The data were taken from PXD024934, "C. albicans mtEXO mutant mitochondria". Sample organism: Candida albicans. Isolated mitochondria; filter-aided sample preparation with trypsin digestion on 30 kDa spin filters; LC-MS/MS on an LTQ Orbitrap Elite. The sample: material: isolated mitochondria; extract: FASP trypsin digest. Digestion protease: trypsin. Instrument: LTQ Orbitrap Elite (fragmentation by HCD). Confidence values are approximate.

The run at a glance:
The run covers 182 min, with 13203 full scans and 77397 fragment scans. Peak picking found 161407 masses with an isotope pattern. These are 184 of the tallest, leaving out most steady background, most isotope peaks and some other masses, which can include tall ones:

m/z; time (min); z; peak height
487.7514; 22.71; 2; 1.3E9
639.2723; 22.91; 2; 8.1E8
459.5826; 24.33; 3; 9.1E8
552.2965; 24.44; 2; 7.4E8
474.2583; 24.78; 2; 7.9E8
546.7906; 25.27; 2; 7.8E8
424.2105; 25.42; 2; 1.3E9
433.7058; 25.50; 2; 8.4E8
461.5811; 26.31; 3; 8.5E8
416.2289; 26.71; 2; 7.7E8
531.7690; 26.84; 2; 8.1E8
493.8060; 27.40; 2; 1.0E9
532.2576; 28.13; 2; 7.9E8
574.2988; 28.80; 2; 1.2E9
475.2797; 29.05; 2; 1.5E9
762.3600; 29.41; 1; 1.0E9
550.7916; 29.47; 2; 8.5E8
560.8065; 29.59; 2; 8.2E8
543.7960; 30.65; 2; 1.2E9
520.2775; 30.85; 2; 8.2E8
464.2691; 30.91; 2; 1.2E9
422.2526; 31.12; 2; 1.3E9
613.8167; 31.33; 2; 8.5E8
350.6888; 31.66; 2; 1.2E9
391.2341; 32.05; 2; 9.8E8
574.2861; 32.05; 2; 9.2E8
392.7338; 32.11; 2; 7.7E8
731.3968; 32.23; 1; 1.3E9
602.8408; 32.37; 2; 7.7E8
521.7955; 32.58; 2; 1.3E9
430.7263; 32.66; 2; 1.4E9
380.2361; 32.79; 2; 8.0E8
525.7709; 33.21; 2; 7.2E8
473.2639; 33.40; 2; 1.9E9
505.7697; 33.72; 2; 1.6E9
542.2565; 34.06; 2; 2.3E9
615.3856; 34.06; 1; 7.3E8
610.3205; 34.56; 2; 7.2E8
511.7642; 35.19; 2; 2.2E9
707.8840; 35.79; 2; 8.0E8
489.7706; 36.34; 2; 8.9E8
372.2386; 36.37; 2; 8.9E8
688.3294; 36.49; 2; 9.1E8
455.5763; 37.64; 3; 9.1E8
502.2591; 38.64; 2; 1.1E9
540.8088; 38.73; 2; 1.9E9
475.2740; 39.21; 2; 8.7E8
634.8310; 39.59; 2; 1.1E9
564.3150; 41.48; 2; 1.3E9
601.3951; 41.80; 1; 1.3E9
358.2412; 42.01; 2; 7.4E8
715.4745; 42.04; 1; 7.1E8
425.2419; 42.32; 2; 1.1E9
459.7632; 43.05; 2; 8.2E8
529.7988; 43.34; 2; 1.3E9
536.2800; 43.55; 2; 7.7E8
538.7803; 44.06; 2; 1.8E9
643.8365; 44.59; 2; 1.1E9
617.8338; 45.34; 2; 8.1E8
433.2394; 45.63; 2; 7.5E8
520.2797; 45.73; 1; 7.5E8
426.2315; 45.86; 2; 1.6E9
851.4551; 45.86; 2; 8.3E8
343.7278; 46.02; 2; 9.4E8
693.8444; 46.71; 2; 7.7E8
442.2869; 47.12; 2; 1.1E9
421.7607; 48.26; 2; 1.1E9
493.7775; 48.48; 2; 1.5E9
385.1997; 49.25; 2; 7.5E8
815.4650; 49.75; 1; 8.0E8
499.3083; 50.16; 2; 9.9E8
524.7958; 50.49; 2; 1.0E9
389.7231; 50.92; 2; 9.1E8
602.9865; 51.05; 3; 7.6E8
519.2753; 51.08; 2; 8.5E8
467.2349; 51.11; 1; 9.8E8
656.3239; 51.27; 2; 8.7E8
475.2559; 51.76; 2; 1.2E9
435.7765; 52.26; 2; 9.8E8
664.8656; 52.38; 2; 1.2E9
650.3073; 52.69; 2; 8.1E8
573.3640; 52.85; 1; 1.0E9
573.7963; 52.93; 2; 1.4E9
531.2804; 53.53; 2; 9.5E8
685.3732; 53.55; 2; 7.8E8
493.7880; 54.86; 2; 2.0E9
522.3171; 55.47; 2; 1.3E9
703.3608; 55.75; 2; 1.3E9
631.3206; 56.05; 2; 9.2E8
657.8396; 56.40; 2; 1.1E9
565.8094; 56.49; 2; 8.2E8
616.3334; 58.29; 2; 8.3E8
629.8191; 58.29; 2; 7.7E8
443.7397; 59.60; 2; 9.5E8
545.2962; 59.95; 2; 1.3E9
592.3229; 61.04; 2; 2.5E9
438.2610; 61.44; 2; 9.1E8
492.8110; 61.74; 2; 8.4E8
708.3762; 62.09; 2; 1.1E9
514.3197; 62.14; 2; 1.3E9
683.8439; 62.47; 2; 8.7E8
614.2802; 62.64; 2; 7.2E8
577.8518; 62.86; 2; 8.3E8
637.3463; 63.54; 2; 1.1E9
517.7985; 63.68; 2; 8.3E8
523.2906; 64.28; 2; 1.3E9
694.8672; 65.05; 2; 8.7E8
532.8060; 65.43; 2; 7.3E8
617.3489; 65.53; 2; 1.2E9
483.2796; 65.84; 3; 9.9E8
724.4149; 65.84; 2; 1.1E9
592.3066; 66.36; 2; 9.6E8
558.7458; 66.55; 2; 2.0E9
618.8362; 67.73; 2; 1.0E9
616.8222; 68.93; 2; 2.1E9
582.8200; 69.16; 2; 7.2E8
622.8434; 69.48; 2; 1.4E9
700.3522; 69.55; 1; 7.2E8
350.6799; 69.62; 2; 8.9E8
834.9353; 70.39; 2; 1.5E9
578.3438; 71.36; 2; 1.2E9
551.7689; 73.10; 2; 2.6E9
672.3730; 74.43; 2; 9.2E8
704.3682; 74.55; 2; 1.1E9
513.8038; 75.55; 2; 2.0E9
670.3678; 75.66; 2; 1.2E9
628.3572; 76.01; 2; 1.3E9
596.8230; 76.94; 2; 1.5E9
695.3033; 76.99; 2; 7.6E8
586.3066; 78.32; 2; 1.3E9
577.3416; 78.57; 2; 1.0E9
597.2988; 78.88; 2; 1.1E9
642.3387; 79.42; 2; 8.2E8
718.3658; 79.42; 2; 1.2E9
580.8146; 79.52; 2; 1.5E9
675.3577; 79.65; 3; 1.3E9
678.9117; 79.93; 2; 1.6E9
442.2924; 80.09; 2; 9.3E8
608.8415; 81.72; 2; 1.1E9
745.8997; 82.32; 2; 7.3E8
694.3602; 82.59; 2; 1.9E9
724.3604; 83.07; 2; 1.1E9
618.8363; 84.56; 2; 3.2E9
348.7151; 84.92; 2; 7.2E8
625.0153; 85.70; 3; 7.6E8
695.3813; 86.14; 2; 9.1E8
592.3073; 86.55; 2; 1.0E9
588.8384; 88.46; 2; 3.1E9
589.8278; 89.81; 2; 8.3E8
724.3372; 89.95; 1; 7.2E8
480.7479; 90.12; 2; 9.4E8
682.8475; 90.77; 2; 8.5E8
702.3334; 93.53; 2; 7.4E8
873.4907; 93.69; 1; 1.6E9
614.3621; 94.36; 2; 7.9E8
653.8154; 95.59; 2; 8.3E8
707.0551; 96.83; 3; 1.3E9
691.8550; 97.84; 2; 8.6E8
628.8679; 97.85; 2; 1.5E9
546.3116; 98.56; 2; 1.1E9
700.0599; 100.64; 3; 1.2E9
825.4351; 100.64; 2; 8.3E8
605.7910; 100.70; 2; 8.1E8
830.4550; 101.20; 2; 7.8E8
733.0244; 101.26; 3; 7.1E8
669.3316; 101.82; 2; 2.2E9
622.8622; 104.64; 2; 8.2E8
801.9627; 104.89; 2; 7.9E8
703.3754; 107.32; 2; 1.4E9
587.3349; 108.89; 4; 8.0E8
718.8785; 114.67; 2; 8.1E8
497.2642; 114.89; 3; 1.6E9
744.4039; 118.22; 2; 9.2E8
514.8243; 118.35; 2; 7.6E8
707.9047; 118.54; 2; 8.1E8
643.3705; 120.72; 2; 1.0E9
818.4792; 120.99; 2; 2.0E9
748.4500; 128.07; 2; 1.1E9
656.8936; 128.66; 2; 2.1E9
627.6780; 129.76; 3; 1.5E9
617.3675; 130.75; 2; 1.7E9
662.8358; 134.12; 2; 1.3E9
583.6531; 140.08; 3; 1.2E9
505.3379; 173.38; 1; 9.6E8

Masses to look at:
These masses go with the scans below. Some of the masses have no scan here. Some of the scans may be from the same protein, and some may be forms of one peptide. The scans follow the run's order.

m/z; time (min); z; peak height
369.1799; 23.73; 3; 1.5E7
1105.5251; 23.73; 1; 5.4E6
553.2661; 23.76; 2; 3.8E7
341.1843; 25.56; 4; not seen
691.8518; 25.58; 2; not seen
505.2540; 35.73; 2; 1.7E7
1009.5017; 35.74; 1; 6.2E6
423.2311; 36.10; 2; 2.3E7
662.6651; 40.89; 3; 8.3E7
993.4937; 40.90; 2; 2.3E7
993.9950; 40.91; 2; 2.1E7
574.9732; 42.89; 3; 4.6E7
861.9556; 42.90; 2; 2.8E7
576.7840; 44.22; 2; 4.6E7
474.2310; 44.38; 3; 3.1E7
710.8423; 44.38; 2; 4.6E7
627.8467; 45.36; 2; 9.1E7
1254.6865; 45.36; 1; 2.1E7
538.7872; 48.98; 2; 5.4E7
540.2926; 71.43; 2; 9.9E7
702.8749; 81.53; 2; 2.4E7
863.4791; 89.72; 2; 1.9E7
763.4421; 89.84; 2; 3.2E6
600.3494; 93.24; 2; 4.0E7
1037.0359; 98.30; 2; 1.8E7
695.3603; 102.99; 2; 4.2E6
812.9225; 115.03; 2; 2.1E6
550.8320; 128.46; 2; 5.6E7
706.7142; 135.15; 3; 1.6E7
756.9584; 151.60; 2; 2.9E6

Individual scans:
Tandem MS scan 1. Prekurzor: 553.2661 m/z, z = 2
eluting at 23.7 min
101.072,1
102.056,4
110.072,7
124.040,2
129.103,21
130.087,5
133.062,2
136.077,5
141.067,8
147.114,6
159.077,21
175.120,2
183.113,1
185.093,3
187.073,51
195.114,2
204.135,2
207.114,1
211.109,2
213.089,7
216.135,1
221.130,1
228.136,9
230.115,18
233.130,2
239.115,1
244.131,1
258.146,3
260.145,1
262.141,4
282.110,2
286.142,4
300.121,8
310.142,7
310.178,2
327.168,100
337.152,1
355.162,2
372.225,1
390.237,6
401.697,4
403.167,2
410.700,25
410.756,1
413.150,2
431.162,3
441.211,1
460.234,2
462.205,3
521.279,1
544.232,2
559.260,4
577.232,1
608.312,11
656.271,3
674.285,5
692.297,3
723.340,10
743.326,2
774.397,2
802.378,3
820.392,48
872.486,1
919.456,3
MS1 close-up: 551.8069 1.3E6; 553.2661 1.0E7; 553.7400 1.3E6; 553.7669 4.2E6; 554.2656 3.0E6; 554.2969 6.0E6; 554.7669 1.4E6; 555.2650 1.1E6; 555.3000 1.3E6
Hits:
1. GEVPDSMKDK: 0.99
From: Heat shock protein 78, mitochondrial (HSP78, Q96UX5)
Labelled peaks:
imm(E) 102.06
y1-H2O 129.10
y1-NH3 130.09
y1 147.11
a2 159.08
internal PD-CO 185.09
b2 187.07
internal PD 213.09
y2-H2O 244.13
a3 258.15
internal MK 260.15
y2 262.14
internal PDS-H2O 282.11
b3 286.14
internal PDS 300.12
y3-H2O 372.23
y3 390.24
y7-H2O²⁺ 401.70
y7²⁺ 410.70
internal PDSM 431.16
y8²⁺ 460.23
internal DSMK 462.21
y4 521.28
internal PDSMK 559.26
y5 608.31
internal PDSMKD 674.29
y6 723.34
y7-H2O 802.38
y7 820.39
y8 919.46

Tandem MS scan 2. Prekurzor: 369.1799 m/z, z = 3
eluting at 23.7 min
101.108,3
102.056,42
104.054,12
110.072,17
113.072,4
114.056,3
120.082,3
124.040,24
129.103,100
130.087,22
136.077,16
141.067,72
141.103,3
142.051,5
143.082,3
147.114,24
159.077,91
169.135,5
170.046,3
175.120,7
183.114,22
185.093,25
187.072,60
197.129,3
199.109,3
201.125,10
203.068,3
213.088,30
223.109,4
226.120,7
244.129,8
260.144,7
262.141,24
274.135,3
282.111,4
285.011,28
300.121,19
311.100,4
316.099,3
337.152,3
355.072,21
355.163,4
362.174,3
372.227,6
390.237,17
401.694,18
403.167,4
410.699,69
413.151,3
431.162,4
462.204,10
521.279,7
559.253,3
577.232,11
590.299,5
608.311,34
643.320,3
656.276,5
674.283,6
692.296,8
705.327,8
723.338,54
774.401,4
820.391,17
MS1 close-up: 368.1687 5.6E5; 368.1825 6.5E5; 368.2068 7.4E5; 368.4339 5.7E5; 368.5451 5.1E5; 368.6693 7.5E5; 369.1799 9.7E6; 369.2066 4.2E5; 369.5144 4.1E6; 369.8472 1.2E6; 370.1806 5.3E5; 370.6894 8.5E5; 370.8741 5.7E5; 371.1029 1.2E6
The same neutral mass as scan 1, at another charge and at about the same time. The peaks in common include scan 1's y1, y2, y3, y4, y5, y6, y7 and y7²⁺.
Hits:
1. GEVPDSMKDK: 0.99
From: Heat shock protein 78, mitochondrial (HSP78, Q96UX5)
Labelled peaks:
imm(K) 101.11
imm(E) 102.06
imm(M) 104.05
y1-H2O 129.10
y1-NH3 130.09
y1 147.11
a2 159.08
internal VP-CO 169.14
internal PD-CO 185.09
b2 187.07
internal VP 197.13
internal DS 203.07
internal PD 213.09
y2-H2O 244.13
internal MK 260.14
y2 262.14
y7³⁺ 274.14
internal PDS-H2O 282.11
internal PDS 300.12
y6²⁺ 362.17
y3-H2O 372.23
y3 390.24
y7-H2O²⁺ 401.69
y7²⁺ 410.70
internal PDSM 431.16
internal DSMK 462.20
y4 521.28
y5-H2O 590.30
y5 608.31
internal PDSMKD 674.28
y6-H2O 705.33
y6 723.34
y7 820.39

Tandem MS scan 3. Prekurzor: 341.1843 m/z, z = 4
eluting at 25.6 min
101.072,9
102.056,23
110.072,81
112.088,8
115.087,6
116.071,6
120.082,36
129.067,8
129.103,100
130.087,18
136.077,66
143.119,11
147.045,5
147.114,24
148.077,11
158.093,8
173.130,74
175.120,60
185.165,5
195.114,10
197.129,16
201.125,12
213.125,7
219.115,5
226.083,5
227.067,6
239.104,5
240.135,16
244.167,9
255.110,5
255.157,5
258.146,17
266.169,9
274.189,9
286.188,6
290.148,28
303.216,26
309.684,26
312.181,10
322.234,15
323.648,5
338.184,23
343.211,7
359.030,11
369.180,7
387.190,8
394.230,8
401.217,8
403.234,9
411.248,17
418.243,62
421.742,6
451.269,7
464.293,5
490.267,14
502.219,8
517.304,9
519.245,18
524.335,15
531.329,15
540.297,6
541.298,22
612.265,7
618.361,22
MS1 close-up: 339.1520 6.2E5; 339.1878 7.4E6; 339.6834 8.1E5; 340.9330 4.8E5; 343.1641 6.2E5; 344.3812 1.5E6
Hits:
1. KEEDQLSIDRK selected as M+1: 0.99
From: Heat shock protein 78, mitochondrial (HSP78, Q96UX5)
Labelled peaks:
imm(Q) 101.07
imm(E) 102.06
imm(R-NH3) 112.09
y1-H2O 129.10
y1-NH3 130.09
y1 147.11
b2-H2O 240.14
b2 258.15
y4²⁺ 266.17
y2-NH3 286.19
y2 303.22
y5²⁺ 309.68
b3-H2O 369.18
b3 387.19
y3-NH3 401.22
y3 418.24
y7-NH3²⁺ 421.74
b4 502.22
y4 531.33
b5-H2O 612.27
y5 618.36

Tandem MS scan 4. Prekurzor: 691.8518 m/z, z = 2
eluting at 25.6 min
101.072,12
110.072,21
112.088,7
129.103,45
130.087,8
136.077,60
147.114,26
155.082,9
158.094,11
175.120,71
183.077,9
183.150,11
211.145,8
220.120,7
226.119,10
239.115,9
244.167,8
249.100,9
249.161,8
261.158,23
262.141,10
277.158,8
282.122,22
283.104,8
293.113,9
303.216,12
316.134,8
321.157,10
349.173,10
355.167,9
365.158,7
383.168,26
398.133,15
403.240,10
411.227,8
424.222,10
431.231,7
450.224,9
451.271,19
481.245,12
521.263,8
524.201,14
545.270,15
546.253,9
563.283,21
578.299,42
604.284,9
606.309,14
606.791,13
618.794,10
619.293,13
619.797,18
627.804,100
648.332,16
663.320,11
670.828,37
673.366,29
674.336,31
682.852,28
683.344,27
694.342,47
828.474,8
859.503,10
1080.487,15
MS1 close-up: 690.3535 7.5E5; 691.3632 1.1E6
Hits:
1. KEEDQLSIDRK and a sodium ion in place of a proton (+21.982 Da), position not fixed by the fragments: 0.90
From: Heat shock protein 78, mitochondrial (HSP78, Q96UX5)
Labelled peaks:
imm(Q) 101.07
imm(R-NH3) 112.09
y1-H2O 129.10
y1-NH3 130.09
y1 147.11
y2 303.22
b4 524.20
y9²⁺ 563.28
b10²⁺ 618.79
y10-NH3²⁺ 619.29
y10-NH3²⁺ isotope 619.80
y10²⁺ 627.80
precursor-H2O²⁺ 682.85
precursor-NH3²⁺ 683.34
y7 859.50
b9 1080.49

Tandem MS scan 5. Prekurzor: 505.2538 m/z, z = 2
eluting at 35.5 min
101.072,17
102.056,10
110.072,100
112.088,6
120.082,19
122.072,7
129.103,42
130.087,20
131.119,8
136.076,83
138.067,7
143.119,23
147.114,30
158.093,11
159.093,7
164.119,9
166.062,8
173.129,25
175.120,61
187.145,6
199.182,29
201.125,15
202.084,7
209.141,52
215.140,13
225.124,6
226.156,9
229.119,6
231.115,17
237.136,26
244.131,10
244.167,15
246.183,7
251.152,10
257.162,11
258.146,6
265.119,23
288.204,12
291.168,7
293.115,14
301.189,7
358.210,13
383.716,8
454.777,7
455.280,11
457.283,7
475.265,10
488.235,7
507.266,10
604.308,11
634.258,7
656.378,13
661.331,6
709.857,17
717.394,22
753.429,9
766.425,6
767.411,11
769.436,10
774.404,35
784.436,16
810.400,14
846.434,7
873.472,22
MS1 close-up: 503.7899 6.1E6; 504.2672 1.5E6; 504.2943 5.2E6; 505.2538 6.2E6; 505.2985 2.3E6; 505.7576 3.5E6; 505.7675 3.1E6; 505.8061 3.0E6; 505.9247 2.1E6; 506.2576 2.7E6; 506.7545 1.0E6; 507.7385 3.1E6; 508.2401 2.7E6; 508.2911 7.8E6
Hits:
1. YELEQATR: 0.99
From: Heat shock protein 78, mitochondrial (HSP78, Q96UX5)
Labelled peaks:
imm(Q) 101.07
imm(E) 102.06
imm(R-NH3) 112.09
imm(Y) 136.08
y1-NH3 158.09
y1 175.12
a2 265.12
b2 293.12
y4 475.27
y5 604.31
y6 717.39
y7 846.43

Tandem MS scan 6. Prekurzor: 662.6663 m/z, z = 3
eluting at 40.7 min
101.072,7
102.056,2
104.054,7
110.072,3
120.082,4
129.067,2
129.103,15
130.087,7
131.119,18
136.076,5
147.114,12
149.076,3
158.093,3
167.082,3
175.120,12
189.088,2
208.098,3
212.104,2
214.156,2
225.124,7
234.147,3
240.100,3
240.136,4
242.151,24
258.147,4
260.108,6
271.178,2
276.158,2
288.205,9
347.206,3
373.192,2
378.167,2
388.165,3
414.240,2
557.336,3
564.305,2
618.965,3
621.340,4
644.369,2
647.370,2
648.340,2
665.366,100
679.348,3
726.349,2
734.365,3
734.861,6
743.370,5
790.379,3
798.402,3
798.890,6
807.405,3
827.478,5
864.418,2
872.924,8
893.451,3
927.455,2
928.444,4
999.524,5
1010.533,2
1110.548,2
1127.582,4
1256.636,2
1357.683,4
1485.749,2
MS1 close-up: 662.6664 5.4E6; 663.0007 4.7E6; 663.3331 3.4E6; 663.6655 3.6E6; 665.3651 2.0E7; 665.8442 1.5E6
Hits:
1. LQMQQTEQGDNRPALEK: 0.99
From: Heat shock protein 78, mitochondrial (HSP78, Q96UX5)
Labelled peaks:
imm(Q) 101.07
imm(E) 102.06
imm(M) 104.05
y1-H2O 129.10
y1-NH3 130.09
y1 147.11
a2 214.16
b2-NH3 225.12
b2 242.15
y2-H2O 258.15
y2 276.16
b3 373.19
internal QMQ 388.17
y7²⁺ 414.24
y5 557.34
y10²⁺ 564.31
y12²⁺ 679.35
y13-H2O²⁺ 734.37
y13-NH3²⁺ 734.86
y13²⁺ 743.37
b14-H2O²⁺ 790.38
y14-H2O²⁺ 798.40
y14-NH3²⁺ 798.89
y14²⁺ 807.41
y7 827.48
y15-NH3²⁺ 864.42
y15²⁺ 872.92
y16-NH3²⁺ 928.44
y9 999.52
y10-NH3 1110.55
y10 1127.58
y11 1256.64
y12 1357.68
y13 1485.75

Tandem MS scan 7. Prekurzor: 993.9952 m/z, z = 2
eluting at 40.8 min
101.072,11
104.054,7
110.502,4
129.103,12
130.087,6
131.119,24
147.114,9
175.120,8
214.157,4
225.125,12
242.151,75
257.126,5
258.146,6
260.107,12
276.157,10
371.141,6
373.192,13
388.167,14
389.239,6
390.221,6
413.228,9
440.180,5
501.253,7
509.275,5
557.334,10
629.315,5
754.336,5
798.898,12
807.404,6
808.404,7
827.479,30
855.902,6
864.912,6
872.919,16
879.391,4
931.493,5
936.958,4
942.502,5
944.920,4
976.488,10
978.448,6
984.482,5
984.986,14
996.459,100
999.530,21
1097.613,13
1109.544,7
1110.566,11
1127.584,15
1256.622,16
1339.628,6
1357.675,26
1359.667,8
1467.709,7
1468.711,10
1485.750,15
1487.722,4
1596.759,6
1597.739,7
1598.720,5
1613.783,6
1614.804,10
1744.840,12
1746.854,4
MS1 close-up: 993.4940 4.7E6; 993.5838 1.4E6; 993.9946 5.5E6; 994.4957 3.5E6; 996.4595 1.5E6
Hits:
1. LQMQQTEQGDNRPALEK selected as M+1: 0.99
From: Heat shock protein 78, mitochondrial (HSP78, Q96UX5)
Labelled peaks:
imm(Q) 101.07
imm(M) 104.05
y1-H2O 129.10
y1-NH3 130.09
y1 147.11
a2 214.16
b2-NH3 225.13
b2 242.15
internal QQ 257.13
y2-H2O 258.15
internal QM 260.11
y2 276.16
b3 373.19
internal QMQ 388.17
y3 389.24
b4 501.25
y5 557.33
b5 629.32
y14-NH3²⁺ 798.90
y14²⁺ 807.40
y7 827.48
y15²⁺ 872.92
y16²⁺ 936.96
y8 942.50
precursor-H2O²⁺ 984.48
precursor-NH3²⁺ 984.99
y9 999.53
y10-NH3 1110.57
y10 1127.58
y11 1256.62
y12 1357.68
y13-H2O 1467.71
y13-NH3 1468.71
y13 1485.75
y14-NH3 1596.76
b14 1597.74
y14 1613.78
y15 1744.84

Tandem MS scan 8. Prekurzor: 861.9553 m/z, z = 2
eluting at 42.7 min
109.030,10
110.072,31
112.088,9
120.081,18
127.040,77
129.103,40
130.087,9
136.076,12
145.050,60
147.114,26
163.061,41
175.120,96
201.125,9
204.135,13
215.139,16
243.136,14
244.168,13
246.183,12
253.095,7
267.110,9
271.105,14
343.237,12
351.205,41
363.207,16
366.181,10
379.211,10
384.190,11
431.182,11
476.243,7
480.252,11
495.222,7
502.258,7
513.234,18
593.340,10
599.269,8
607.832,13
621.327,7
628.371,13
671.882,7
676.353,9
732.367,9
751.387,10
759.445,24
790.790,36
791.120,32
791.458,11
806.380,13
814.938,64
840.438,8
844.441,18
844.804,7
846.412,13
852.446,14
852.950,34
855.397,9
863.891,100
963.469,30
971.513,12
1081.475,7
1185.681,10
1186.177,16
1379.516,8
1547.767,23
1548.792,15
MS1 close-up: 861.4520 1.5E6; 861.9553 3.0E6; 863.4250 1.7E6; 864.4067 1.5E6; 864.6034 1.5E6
Hits:
1. LQHESRPDAIATLDR selected as M+1: 0.70
From: Heat shock protein 78, mitochondrial (HSP78, Q96UX5), if the peptide is right
Labelled peaks:
imm(H) 110.07
imm(R-NH3) 112.09
y1 175.12
b3 379.21
y11²⁺ 607.83
y13-NH3²⁺ 732.37
b6 751.39
y7 759.45
precursor-H2O²⁺ 852.45
precursor-NH3²⁺ 852.95
b8 963.47
y9 971.51

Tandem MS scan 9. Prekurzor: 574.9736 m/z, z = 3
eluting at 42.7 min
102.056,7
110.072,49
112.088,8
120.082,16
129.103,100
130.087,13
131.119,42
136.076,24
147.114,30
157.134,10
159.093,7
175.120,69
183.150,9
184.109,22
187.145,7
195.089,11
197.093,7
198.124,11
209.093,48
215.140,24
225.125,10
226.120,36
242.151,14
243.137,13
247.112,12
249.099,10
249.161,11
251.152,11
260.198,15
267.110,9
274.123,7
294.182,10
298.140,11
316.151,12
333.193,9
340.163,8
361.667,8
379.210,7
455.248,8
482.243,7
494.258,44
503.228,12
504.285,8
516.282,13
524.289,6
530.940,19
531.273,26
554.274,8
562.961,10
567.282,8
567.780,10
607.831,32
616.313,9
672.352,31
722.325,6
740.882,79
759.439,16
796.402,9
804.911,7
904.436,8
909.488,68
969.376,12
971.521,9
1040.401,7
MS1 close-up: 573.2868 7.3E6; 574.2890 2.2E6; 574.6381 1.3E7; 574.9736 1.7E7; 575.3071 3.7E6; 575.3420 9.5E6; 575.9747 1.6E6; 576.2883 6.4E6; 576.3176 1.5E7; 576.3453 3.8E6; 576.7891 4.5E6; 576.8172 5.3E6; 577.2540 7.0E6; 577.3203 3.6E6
Hits:
1. LQHESRPDAIATLDR selected as M+1: 0.99
From: Heat shock protein 78, mitochondrial (HSP78, Q96UX5)
Labelled peaks:
imm(E) 102.06
imm(H) 110.07
imm(R-NH3) 112.09
y1 175.12
b2-NH3 225.13
b2 242.15
b3 379.21
b8²⁺ 482.24
y13³⁺ 494.26
y4 504.29
y11²⁺ 607.83
y12²⁺ 672.35
y13²⁺ 740.88
y7 759.44
y14-NH3²⁺ 796.40
y14²⁺ 804.91
y9 971.52

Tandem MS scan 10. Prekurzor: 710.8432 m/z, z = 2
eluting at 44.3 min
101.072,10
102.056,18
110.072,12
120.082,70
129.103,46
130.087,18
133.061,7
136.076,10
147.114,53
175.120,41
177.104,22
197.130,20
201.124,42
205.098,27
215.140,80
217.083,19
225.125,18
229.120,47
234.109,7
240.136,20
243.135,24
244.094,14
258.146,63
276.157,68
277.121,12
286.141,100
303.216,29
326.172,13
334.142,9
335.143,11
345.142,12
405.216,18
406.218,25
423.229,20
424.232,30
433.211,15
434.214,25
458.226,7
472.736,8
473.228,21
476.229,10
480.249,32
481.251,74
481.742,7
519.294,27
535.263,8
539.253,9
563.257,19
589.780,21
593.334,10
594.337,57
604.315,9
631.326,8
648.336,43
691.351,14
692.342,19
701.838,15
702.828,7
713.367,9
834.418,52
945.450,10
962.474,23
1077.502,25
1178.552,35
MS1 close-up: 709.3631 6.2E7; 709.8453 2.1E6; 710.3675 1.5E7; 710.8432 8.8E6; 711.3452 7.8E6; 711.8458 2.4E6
Hits:
1. ELTDQWESEKR: 0.99
From: Heat shock protein 78, mitochondrial (HSP78, Q96UX5)
Labelled peaks:
imm(Q) 101.07
a1 102.06
y1 175.12
a2 215.14
b2-H2O 225.13
b2 243.14
y2 303.22
b3-H2O 326.17
internal TDQ 345.14
internal LTDQ 458.23
y7-H2O²⁺ 472.74
y7-NH3²⁺ 473.23
y7²⁺ 481.74
y4 519.29
y8²⁺ 539.25
y9²⁺ 589.78
y5 648.34
precursor-H2O²⁺ 701.84
y6 834.42
y7-NH3 945.45
y7 962.47
y8 1077.50
y9 1178.55

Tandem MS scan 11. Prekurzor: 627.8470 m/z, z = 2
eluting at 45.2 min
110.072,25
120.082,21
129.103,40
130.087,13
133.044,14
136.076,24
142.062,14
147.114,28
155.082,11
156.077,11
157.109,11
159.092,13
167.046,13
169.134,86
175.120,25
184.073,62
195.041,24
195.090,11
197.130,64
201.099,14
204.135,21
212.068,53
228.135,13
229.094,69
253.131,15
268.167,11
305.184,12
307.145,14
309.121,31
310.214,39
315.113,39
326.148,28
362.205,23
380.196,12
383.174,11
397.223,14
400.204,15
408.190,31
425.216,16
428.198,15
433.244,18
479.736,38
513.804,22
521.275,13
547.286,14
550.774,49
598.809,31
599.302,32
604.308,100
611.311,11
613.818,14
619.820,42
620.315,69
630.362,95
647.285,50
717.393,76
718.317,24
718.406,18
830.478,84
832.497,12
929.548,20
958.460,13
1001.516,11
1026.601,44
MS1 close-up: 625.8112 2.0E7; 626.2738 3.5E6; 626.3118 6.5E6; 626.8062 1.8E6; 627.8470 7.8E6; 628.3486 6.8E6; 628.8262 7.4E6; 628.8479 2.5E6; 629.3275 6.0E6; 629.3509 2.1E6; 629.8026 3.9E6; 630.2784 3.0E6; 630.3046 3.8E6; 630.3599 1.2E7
Hits:
1. NNPVLIGNAGTGK: 0.99
From: Heat shock protein 78, mitochondrial (HSP78, Q96UX5)
Labelled peaks:
y1-H2O 129.10
y1-NH3 130.09
y1 147.11
a2 201.10
y2 204.14
b2-NH3 212.07
b2 229.09
y3 305.18
b3-NH3 309.12
internal PVL 310.21
b3 326.15
y4 362.21
a4 397.22
b4-NH3 408.19
b4 425.22
y5 433.24
y11²⁺ 513.80
b5-NH3 521.28
y6 547.29
y7 604.31
y8 717.39
y9 830.48
y10 929.55
y11 1026.60

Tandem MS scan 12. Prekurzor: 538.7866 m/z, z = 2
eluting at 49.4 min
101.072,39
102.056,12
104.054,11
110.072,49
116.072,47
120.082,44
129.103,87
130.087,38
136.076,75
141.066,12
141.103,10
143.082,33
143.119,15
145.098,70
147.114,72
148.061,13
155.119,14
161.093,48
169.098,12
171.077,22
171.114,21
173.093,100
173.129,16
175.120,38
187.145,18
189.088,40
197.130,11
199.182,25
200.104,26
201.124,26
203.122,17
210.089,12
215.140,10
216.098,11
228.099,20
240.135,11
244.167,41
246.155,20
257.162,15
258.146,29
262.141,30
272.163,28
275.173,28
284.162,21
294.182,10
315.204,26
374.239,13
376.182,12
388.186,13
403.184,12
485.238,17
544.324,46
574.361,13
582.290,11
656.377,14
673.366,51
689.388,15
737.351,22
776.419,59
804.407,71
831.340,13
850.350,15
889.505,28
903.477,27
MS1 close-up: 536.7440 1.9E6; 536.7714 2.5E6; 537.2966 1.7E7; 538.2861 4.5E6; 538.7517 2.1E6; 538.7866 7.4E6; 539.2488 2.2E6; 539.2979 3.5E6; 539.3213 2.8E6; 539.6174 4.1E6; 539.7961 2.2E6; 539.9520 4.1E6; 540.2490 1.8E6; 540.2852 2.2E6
Hits:
1. TAVMEGLAQR selected as M+1: 0.99
From: Heat shock protein 78, mitochondrial (HSP78, Q96UX5)
Labelled peaks:
imm(Q) 101.07
imm(E) 102.06
imm(M) 104.05
a2 145.10
b2 173.09
y1 175.12
a3 244.17
b3 272.16
y5 544.32
y6 673.37
y7 804.41
y8 903.48

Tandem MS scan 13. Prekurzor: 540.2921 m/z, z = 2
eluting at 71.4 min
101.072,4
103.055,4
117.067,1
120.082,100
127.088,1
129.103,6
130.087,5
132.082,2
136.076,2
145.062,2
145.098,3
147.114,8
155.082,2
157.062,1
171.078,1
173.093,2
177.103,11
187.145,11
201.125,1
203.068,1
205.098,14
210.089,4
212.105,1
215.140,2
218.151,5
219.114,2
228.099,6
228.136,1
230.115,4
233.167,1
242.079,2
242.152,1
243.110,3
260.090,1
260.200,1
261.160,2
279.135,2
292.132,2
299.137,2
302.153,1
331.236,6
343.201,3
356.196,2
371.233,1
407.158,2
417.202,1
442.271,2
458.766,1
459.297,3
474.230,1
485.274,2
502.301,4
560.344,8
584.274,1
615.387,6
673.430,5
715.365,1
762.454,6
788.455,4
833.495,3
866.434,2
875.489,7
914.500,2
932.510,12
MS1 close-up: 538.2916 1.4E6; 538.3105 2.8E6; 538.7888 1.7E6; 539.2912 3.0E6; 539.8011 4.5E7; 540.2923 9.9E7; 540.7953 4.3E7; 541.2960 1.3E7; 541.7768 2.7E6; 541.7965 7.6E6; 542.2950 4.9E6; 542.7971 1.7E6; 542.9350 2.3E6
Hits:
1. FGSDLTQLAK: 0.99
From: Heat shock protein 78, mitochondrial (HSP78, Q96UX5)
Labelled peaks:
imm(Q) 101.07
imm(F) 120.08
y1-H2O 129.10
y1-NH3 130.09
y1 147.11
a2 177.10
internal LT-CO 187.15
y2-NH3 201.13
internal SD 203.07
b2 205.10
internal TQ-H2O 212.11
internal LT 215.14
y2 218.15
internal TQ 230.12
internal GSD-H2O 242.08
internal QL 242.15
internal GSD 260.09
b3 292.13
y3 331.24
internal LTQ 343.20
b4 407.16
internal SDLT 417.20
y4-NH3 442.27
y4 459.30
y5 560.34
y6 673.43
y7 788.46
y8 875.49
y9-H2O 914.50
y9 932.51
Another precursor seems to contribute: GSTAFLNQLK/2 at m/z 539.80, with b2 145.06, y2 260.20, y4 502.30, y5 615.39, y6 762.45, y7 833.50

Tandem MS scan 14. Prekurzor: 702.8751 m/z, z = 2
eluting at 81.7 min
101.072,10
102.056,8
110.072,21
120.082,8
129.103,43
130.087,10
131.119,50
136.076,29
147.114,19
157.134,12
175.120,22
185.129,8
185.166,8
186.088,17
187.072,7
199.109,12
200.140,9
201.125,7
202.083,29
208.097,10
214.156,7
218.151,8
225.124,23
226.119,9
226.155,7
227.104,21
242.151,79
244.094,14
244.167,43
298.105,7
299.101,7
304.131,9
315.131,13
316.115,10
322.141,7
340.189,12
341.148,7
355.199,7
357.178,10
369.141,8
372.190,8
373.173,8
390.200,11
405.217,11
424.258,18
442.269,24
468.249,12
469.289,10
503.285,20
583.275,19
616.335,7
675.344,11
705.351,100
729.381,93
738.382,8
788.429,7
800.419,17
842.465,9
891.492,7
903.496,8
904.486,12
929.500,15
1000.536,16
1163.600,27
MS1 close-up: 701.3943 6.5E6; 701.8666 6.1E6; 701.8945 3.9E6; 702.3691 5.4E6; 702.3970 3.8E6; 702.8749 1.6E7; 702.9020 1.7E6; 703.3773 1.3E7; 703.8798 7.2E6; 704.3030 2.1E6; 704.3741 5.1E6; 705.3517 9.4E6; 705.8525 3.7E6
Hits:
1. IQYASIPELQDK: 0.99
From: Heat shock protein 78, mitochondrial (HSP78, Q96UX5)
Labelled peaks:
imm(Q) 101.07
imm(E) 102.06
y1-H2O 129.10
y1-NH3 130.09
imm(Y) 136.08
y1 147.11
a2 214.16
b2-NH3 225.12
b2 242.15
internal YAS-H2O 304.13
internal YAS 322.14
internal IPE 340.19
internal LQD 357.18
y3-H2O 372.19
y3-NH3 373.17
y3 390.20
b3 405.22
internal PELQ 468.25
y4 503.29
internal PELQD 583.28
y6 729.38
y7 842.47
y8 929.50
y9 1000.54
y10 1163.60

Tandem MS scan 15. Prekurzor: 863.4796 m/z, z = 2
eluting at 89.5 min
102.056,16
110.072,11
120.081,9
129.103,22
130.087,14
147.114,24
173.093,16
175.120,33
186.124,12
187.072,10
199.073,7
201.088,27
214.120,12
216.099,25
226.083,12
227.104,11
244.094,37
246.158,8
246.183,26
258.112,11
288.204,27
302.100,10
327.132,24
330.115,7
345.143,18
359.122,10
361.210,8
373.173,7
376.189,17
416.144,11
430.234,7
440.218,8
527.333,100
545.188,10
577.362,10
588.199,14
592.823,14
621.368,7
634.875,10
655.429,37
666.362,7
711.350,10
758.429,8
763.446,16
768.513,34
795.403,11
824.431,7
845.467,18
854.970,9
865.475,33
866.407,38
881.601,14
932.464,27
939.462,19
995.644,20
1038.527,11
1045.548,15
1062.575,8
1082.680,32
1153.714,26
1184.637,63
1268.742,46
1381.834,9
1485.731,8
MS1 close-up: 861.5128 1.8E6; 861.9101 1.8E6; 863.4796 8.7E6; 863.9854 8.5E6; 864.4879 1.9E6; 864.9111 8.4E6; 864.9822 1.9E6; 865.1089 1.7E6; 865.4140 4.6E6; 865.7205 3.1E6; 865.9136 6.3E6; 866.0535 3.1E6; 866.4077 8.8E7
Hits:
1. AEGSIDASNLLKPALAR: 0.99
From: Heat shock protein 78, mitochondrial (HSP78, Q96UX5)
Labelled peaks:
imm(E) 102.06
a2 173.09
y1 175.12
internal EG 187.07
b2 201.09
y2 246.16
b3 258.11
b4-H2O 327.13
b4 345.14
internal GSID 373.17
b5-H2O 440.22
y5 527.33
y11²⁺ 577.36
y12²⁺ 634.88
y6 655.43
y15²⁺ 763.45
y7 768.51
precursor-NH3²⁺ 854.97
y8 881.60
y9 995.64
y10 1082.68
y11 1153.71
y12 1268.74
y13 1381.83

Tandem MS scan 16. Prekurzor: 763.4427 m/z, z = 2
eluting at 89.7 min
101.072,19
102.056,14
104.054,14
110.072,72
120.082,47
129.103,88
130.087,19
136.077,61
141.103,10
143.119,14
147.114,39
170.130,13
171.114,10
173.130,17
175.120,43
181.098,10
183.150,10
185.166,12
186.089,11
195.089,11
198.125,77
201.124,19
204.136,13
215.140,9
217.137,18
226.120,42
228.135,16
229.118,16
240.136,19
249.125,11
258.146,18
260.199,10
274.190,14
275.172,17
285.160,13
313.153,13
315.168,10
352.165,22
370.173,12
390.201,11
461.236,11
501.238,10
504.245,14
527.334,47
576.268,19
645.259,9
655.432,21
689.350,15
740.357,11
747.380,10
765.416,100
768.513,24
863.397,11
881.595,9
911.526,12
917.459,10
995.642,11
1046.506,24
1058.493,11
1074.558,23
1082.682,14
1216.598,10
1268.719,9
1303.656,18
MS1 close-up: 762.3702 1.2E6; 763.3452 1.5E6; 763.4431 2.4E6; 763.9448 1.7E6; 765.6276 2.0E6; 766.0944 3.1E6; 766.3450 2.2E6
Relative to scan 15, this peptide measures about 200.07 Da lighter. Shared peaks include that scan's y1, y5, y6, y7, y8, y9, y10 and y12.
Hits:
1. GSIDASNLLKPALAR: 0.99
From: Heat shock protein 78, mitochondrial (HSP78, Q96UX5)
Labelled peaks:
y1 175.12
b3-H2O 240.14
b3 258.15
y5 527.33
y6 655.43
b8-H2O 740.36
y7 768.51
y8 881.60
y9 995.64
y10 1082.68
y12 1268.72

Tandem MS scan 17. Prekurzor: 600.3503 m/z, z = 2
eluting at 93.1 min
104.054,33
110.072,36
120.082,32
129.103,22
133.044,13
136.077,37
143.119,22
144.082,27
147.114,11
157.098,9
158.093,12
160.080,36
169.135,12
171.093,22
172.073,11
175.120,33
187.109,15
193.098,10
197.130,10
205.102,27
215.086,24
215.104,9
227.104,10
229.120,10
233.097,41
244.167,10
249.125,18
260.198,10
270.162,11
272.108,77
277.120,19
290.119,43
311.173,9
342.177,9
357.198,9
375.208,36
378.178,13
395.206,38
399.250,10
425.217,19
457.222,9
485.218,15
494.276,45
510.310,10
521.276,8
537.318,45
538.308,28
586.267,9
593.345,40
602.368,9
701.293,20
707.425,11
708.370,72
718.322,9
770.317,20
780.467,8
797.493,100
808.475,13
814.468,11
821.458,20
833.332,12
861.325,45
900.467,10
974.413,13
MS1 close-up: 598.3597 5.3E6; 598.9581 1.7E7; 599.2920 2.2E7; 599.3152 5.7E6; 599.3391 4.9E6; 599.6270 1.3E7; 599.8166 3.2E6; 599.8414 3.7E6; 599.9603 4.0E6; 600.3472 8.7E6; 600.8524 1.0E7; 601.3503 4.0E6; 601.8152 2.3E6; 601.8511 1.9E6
Hits:
1. MTGIPVNNLLK: 0.99
From: Heat shock protein 78, mitochondrial (HSP78, Q96UX5)
Labelled peaks:
imm(M) 104.05
y1-H2O 129.10
y1 147.11
a2 205.10
b2-H2O 215.09
b2 233.10
y2 260.20
b3-H2O 272.11
b3 290.12
internal PVN 311.17
internal NNL 342.18
y7²⁺ 399.25
internal PVNN 425.22
y7-NH3 780.47
y7 797.49

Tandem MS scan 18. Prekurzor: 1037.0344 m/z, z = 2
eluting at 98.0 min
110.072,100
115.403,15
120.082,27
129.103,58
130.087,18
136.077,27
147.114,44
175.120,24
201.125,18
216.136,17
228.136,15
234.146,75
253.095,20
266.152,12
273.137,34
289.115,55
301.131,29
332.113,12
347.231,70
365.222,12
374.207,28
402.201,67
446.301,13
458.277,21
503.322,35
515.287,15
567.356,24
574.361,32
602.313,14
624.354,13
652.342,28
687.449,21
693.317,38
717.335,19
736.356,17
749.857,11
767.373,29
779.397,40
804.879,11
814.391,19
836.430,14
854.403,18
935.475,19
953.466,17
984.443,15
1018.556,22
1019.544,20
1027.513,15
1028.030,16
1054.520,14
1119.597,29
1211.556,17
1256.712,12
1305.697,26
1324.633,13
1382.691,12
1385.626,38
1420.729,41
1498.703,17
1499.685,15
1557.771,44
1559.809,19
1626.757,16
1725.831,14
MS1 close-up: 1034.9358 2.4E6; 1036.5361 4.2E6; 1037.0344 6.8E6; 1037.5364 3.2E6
Hits:
1. SSNLLHDSVTSEDIAGVISK selected as M+1: 0.99
From: Heat shock protein 78, mitochondrial (HSP78, Q96UX5)
Labelled peaks:
imm(H) 110.07
y1-H2O 129.10
y1-NH3 130.09
y1 147.11
internal VT 201.13
y2-H2O 216.14
internal NL 228.14
y2 234.15
internal HD 253.10
b3 289.12
internal SED 332.11
y3 347.23
a4 374.21
b4 402.20
y4 446.30
y5 503.32
b5 515.29
y6 574.36
a6 624.35
b6 652.34
y7 687.45
b13²⁺ 693.32
b14²⁺ 749.86
b7 767.37
y15²⁺ 779.40
b16-H2O²⁺ 804.88
b8 854.40
b9-H2O 935.48
b9 953.47
y10 1018.56
precursor-H2O²⁺ 1027.51
precursor-NH3²⁺ 1028.03
b10 1054.52
y11 1119.60
y13 1305.70
b13 1385.63
y14 1420.73
b14 1498.70
y15 1557.77
b16 1626.76
b17 1725.83

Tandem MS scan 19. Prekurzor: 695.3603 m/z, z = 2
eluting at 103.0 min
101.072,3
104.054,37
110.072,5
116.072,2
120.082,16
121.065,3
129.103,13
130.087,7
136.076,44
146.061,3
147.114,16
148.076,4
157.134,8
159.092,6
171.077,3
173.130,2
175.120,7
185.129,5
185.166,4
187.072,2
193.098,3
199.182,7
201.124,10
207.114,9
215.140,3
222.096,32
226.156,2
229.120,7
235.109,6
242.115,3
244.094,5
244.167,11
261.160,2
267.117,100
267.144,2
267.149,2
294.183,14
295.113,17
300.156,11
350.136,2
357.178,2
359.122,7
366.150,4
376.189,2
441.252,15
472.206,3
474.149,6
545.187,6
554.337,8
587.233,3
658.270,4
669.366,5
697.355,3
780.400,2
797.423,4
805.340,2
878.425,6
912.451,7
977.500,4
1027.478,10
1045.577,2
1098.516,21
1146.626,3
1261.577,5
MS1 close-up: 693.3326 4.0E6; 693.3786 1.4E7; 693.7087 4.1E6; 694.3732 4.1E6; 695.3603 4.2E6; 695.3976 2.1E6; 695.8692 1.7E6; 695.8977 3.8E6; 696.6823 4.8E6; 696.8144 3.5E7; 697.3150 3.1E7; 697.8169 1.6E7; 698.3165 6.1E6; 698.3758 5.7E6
Hits: unknown

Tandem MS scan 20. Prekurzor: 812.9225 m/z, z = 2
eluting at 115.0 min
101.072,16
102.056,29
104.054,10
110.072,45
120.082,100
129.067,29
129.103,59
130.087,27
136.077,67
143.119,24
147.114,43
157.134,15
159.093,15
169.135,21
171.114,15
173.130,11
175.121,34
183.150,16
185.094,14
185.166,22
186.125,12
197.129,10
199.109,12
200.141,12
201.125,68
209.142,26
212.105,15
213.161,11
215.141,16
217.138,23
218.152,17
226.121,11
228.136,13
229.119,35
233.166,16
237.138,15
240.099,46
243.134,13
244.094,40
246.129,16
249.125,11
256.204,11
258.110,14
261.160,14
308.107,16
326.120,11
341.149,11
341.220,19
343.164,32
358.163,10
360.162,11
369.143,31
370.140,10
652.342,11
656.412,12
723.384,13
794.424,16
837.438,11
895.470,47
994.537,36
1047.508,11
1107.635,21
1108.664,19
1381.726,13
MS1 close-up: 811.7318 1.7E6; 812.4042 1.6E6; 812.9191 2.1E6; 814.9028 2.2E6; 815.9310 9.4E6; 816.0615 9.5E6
Hits:
1. IMDSALVTAALYSNR: 0.98
From: Heat shock protein 78, mitochondrial (HSP78, Q96UX5)
Labelled peaks:
imm(M) 104.05
imm(Y) 136.08
y1 175.12
a2 217.14
b3 360.16
y5 652.34
y6 723.38
y7 794.42
y8 895.47
y9 994.54
y10 1107.64

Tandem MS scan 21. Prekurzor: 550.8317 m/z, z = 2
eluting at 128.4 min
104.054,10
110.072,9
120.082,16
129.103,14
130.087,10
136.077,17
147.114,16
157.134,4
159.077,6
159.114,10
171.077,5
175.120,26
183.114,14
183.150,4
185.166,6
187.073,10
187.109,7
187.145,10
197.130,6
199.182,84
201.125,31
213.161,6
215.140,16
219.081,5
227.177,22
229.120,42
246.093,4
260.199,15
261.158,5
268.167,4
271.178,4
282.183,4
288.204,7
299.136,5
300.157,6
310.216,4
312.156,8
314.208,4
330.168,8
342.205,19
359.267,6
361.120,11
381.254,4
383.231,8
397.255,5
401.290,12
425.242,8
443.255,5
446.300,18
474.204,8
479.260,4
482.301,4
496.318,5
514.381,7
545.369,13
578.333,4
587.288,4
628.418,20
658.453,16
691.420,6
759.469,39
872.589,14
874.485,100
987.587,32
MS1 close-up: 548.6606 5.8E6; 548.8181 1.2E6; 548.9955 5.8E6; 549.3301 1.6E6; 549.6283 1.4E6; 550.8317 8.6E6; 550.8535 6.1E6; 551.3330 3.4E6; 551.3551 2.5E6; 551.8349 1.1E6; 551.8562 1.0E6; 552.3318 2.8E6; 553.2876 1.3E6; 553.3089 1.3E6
Hits:
1. LLDMNILLR: 0.99
From: Heat shock protein 78, mitochondrial (HSP78, Q96UX5)
Labelled peaks:
imm(M) 104.05
y1 175.12
a2 199.18
b2 227.18
internal MN 246.09
y2-NH3 271.18
y2 288.20
a3 314.21
b3 342.21
internal DMN 361.12
y3 401.29
internal LDMN 474.20
b5 587.29
y5 628.42
y7 874.49
Another precursor seems to contribute: IDLTLVSVLK/2 at m/z 550.85, with y1 147.11, b2 229.12, y2 260.20, y3 359.27, b4 443.26, y4 446.30, y5 545.37, y6 658.45, y8 872.59

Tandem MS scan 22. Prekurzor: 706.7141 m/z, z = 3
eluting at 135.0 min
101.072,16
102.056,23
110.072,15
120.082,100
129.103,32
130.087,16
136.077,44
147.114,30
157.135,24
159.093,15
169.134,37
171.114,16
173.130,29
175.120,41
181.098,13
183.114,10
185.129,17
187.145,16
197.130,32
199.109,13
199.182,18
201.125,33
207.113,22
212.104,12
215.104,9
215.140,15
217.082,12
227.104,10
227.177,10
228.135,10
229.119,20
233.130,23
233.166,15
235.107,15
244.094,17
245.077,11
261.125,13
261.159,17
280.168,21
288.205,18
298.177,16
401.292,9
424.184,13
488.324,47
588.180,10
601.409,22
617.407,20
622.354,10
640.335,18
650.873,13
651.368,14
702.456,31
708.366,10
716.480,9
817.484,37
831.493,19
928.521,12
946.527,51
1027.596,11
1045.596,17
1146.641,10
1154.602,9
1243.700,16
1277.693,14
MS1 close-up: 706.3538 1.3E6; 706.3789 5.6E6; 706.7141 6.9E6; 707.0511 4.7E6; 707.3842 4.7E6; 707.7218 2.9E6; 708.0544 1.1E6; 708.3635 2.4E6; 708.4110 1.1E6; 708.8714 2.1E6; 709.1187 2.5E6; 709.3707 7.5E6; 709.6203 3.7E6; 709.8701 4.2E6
Hits:
1. FSPVTVNEPTVEDTISILR selected as M+1: 0.98
From: Heat shock protein 78, mitochondrial (HSP78, Q96UX5)
Labelled peaks:
imm(E) 102.06
imm(F) 120.08
y1 175.12
a2 207.11
b2 235.11
internal PVT-H2O 280.17
y2 288.21
internal PVT 298.18
y3 401.29
y4 488.32
y5 601.41
y11²⁺ 622.35
internal PVTVNE 640.34
y6 702.46
y7 817.48
y8-H2O 928.52
y8 946.53
y9-H2O 1027.60
y9 1045.60
y10 1146.64
y11 1243.70

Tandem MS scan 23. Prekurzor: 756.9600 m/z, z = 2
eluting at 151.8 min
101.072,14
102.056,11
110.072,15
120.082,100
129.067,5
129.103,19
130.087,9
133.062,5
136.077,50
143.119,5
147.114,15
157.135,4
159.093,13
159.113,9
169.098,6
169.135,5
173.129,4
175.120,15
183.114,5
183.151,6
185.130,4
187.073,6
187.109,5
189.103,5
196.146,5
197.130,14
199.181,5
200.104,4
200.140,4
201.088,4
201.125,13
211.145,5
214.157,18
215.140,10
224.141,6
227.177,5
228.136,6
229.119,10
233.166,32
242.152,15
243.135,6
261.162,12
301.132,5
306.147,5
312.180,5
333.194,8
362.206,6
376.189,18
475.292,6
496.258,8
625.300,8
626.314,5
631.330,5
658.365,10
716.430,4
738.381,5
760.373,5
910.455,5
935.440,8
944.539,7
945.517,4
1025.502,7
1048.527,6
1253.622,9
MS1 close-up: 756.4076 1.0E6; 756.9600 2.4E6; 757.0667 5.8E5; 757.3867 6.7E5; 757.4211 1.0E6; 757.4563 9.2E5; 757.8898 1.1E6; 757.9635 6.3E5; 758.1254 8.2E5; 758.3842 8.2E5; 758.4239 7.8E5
Hits:
1. QIITLDLAGIISGAK: 0.90
From: Heat shock protein 78, mitochondrial (HSP78, Q96UX5)
Labelled peaks:
a1 101.07
y1-H2O 129.10
y1-NH3 130.09
y1 147.11
y2-H2O 200.14
y2-NH3 201.13
a2 214.16
b2-H2O 224.14
b2 242.15
y4 362.21
y5 475.29
y8 716.43
y10 944.54
Another precursor seems to contribute: FLDLDTAIEYWK/2 at m/z 757.38, with b2 261.16, y2 333.19, b3 376.19, y3 496.26, y4 625.30, y5 738.38, y8 1025.50

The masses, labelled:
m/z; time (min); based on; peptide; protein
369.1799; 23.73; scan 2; GEVPDSMKDK; HSP78
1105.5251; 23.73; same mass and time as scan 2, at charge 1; GEVPDSMKDK; HSP78
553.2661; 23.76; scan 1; GEVPDSMKDK; HSP78
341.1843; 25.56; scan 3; KEEDQLSIDRK selected as M+1; HSP78
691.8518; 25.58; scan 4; KEEDQLSIDRK with a sodium ion in place of a proton (+21.982 Da); the site is not settled; HSP78
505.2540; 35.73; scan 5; YELEQATR; HSP78
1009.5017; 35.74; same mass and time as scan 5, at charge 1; YELEQATR; HSP78
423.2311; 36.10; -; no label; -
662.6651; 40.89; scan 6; LQMQQTEQGDNRPALEK; HSP78
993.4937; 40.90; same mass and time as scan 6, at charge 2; LQMQQTEQGDNRPALEK; HSP78
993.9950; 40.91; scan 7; LQMQQTEQGDNRPALEK selected as M+1; HSP78
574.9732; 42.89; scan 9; LQHESRPDAIATLDR selected as M+1; HSP78
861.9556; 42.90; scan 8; LQHESRPDAIATLDR selected as M+1 (uncertain); HSP78, if the peptide is right
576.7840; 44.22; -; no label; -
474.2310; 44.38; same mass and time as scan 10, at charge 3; ELTDQWESEKR; HSP78
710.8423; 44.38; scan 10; ELTDQWESEKR; HSP78
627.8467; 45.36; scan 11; NNPVLIGNAGTGK; HSP78
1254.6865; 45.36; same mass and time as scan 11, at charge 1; NNPVLIGNAGTGK; HSP78
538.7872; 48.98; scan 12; TAVMEGLAQR selected as M+1; HSP78
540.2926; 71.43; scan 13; FGSDLTQLAK; HSP78
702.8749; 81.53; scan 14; IQYASIPELQDK; HSP78
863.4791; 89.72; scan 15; AEGSIDASNLLKPALAR; HSP78
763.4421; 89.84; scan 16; GSIDASNLLKPALAR; HSP78
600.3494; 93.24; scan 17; MTGIPVNNLLK; HSP78
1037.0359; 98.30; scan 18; SSNLLHDSVTSEDIAGVISK selected as M+1; HSP78
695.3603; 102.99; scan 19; no label; -
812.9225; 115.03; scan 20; IMDSALVTAALYSNR; HSP78
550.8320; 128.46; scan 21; LLDMNILLR; HSP78
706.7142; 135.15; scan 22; FSPVTVNEPTVEDTISILR selected as M+1; HSP78
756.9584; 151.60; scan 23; QIITLDLAGIISGAK; HSP78

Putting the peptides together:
- Scans 1, 2, 3, 4, 5, 6, 7, 9, 10, 11, 12, 13, 14, 15, 16, 17, 18, 20, 21, 22 and 23: 18 peptides of Heat shock protein 78, mitochondrial (HSP78, Q96UX5). These scans cover residues 74-100, 127-149, 153-177, 216-232, 260-278, 292-306, 330-344, 358-368, 384-394, 411-418, 428-439, 452-482 and 488-496 of its 812 residues. Scan 8 may belong here too.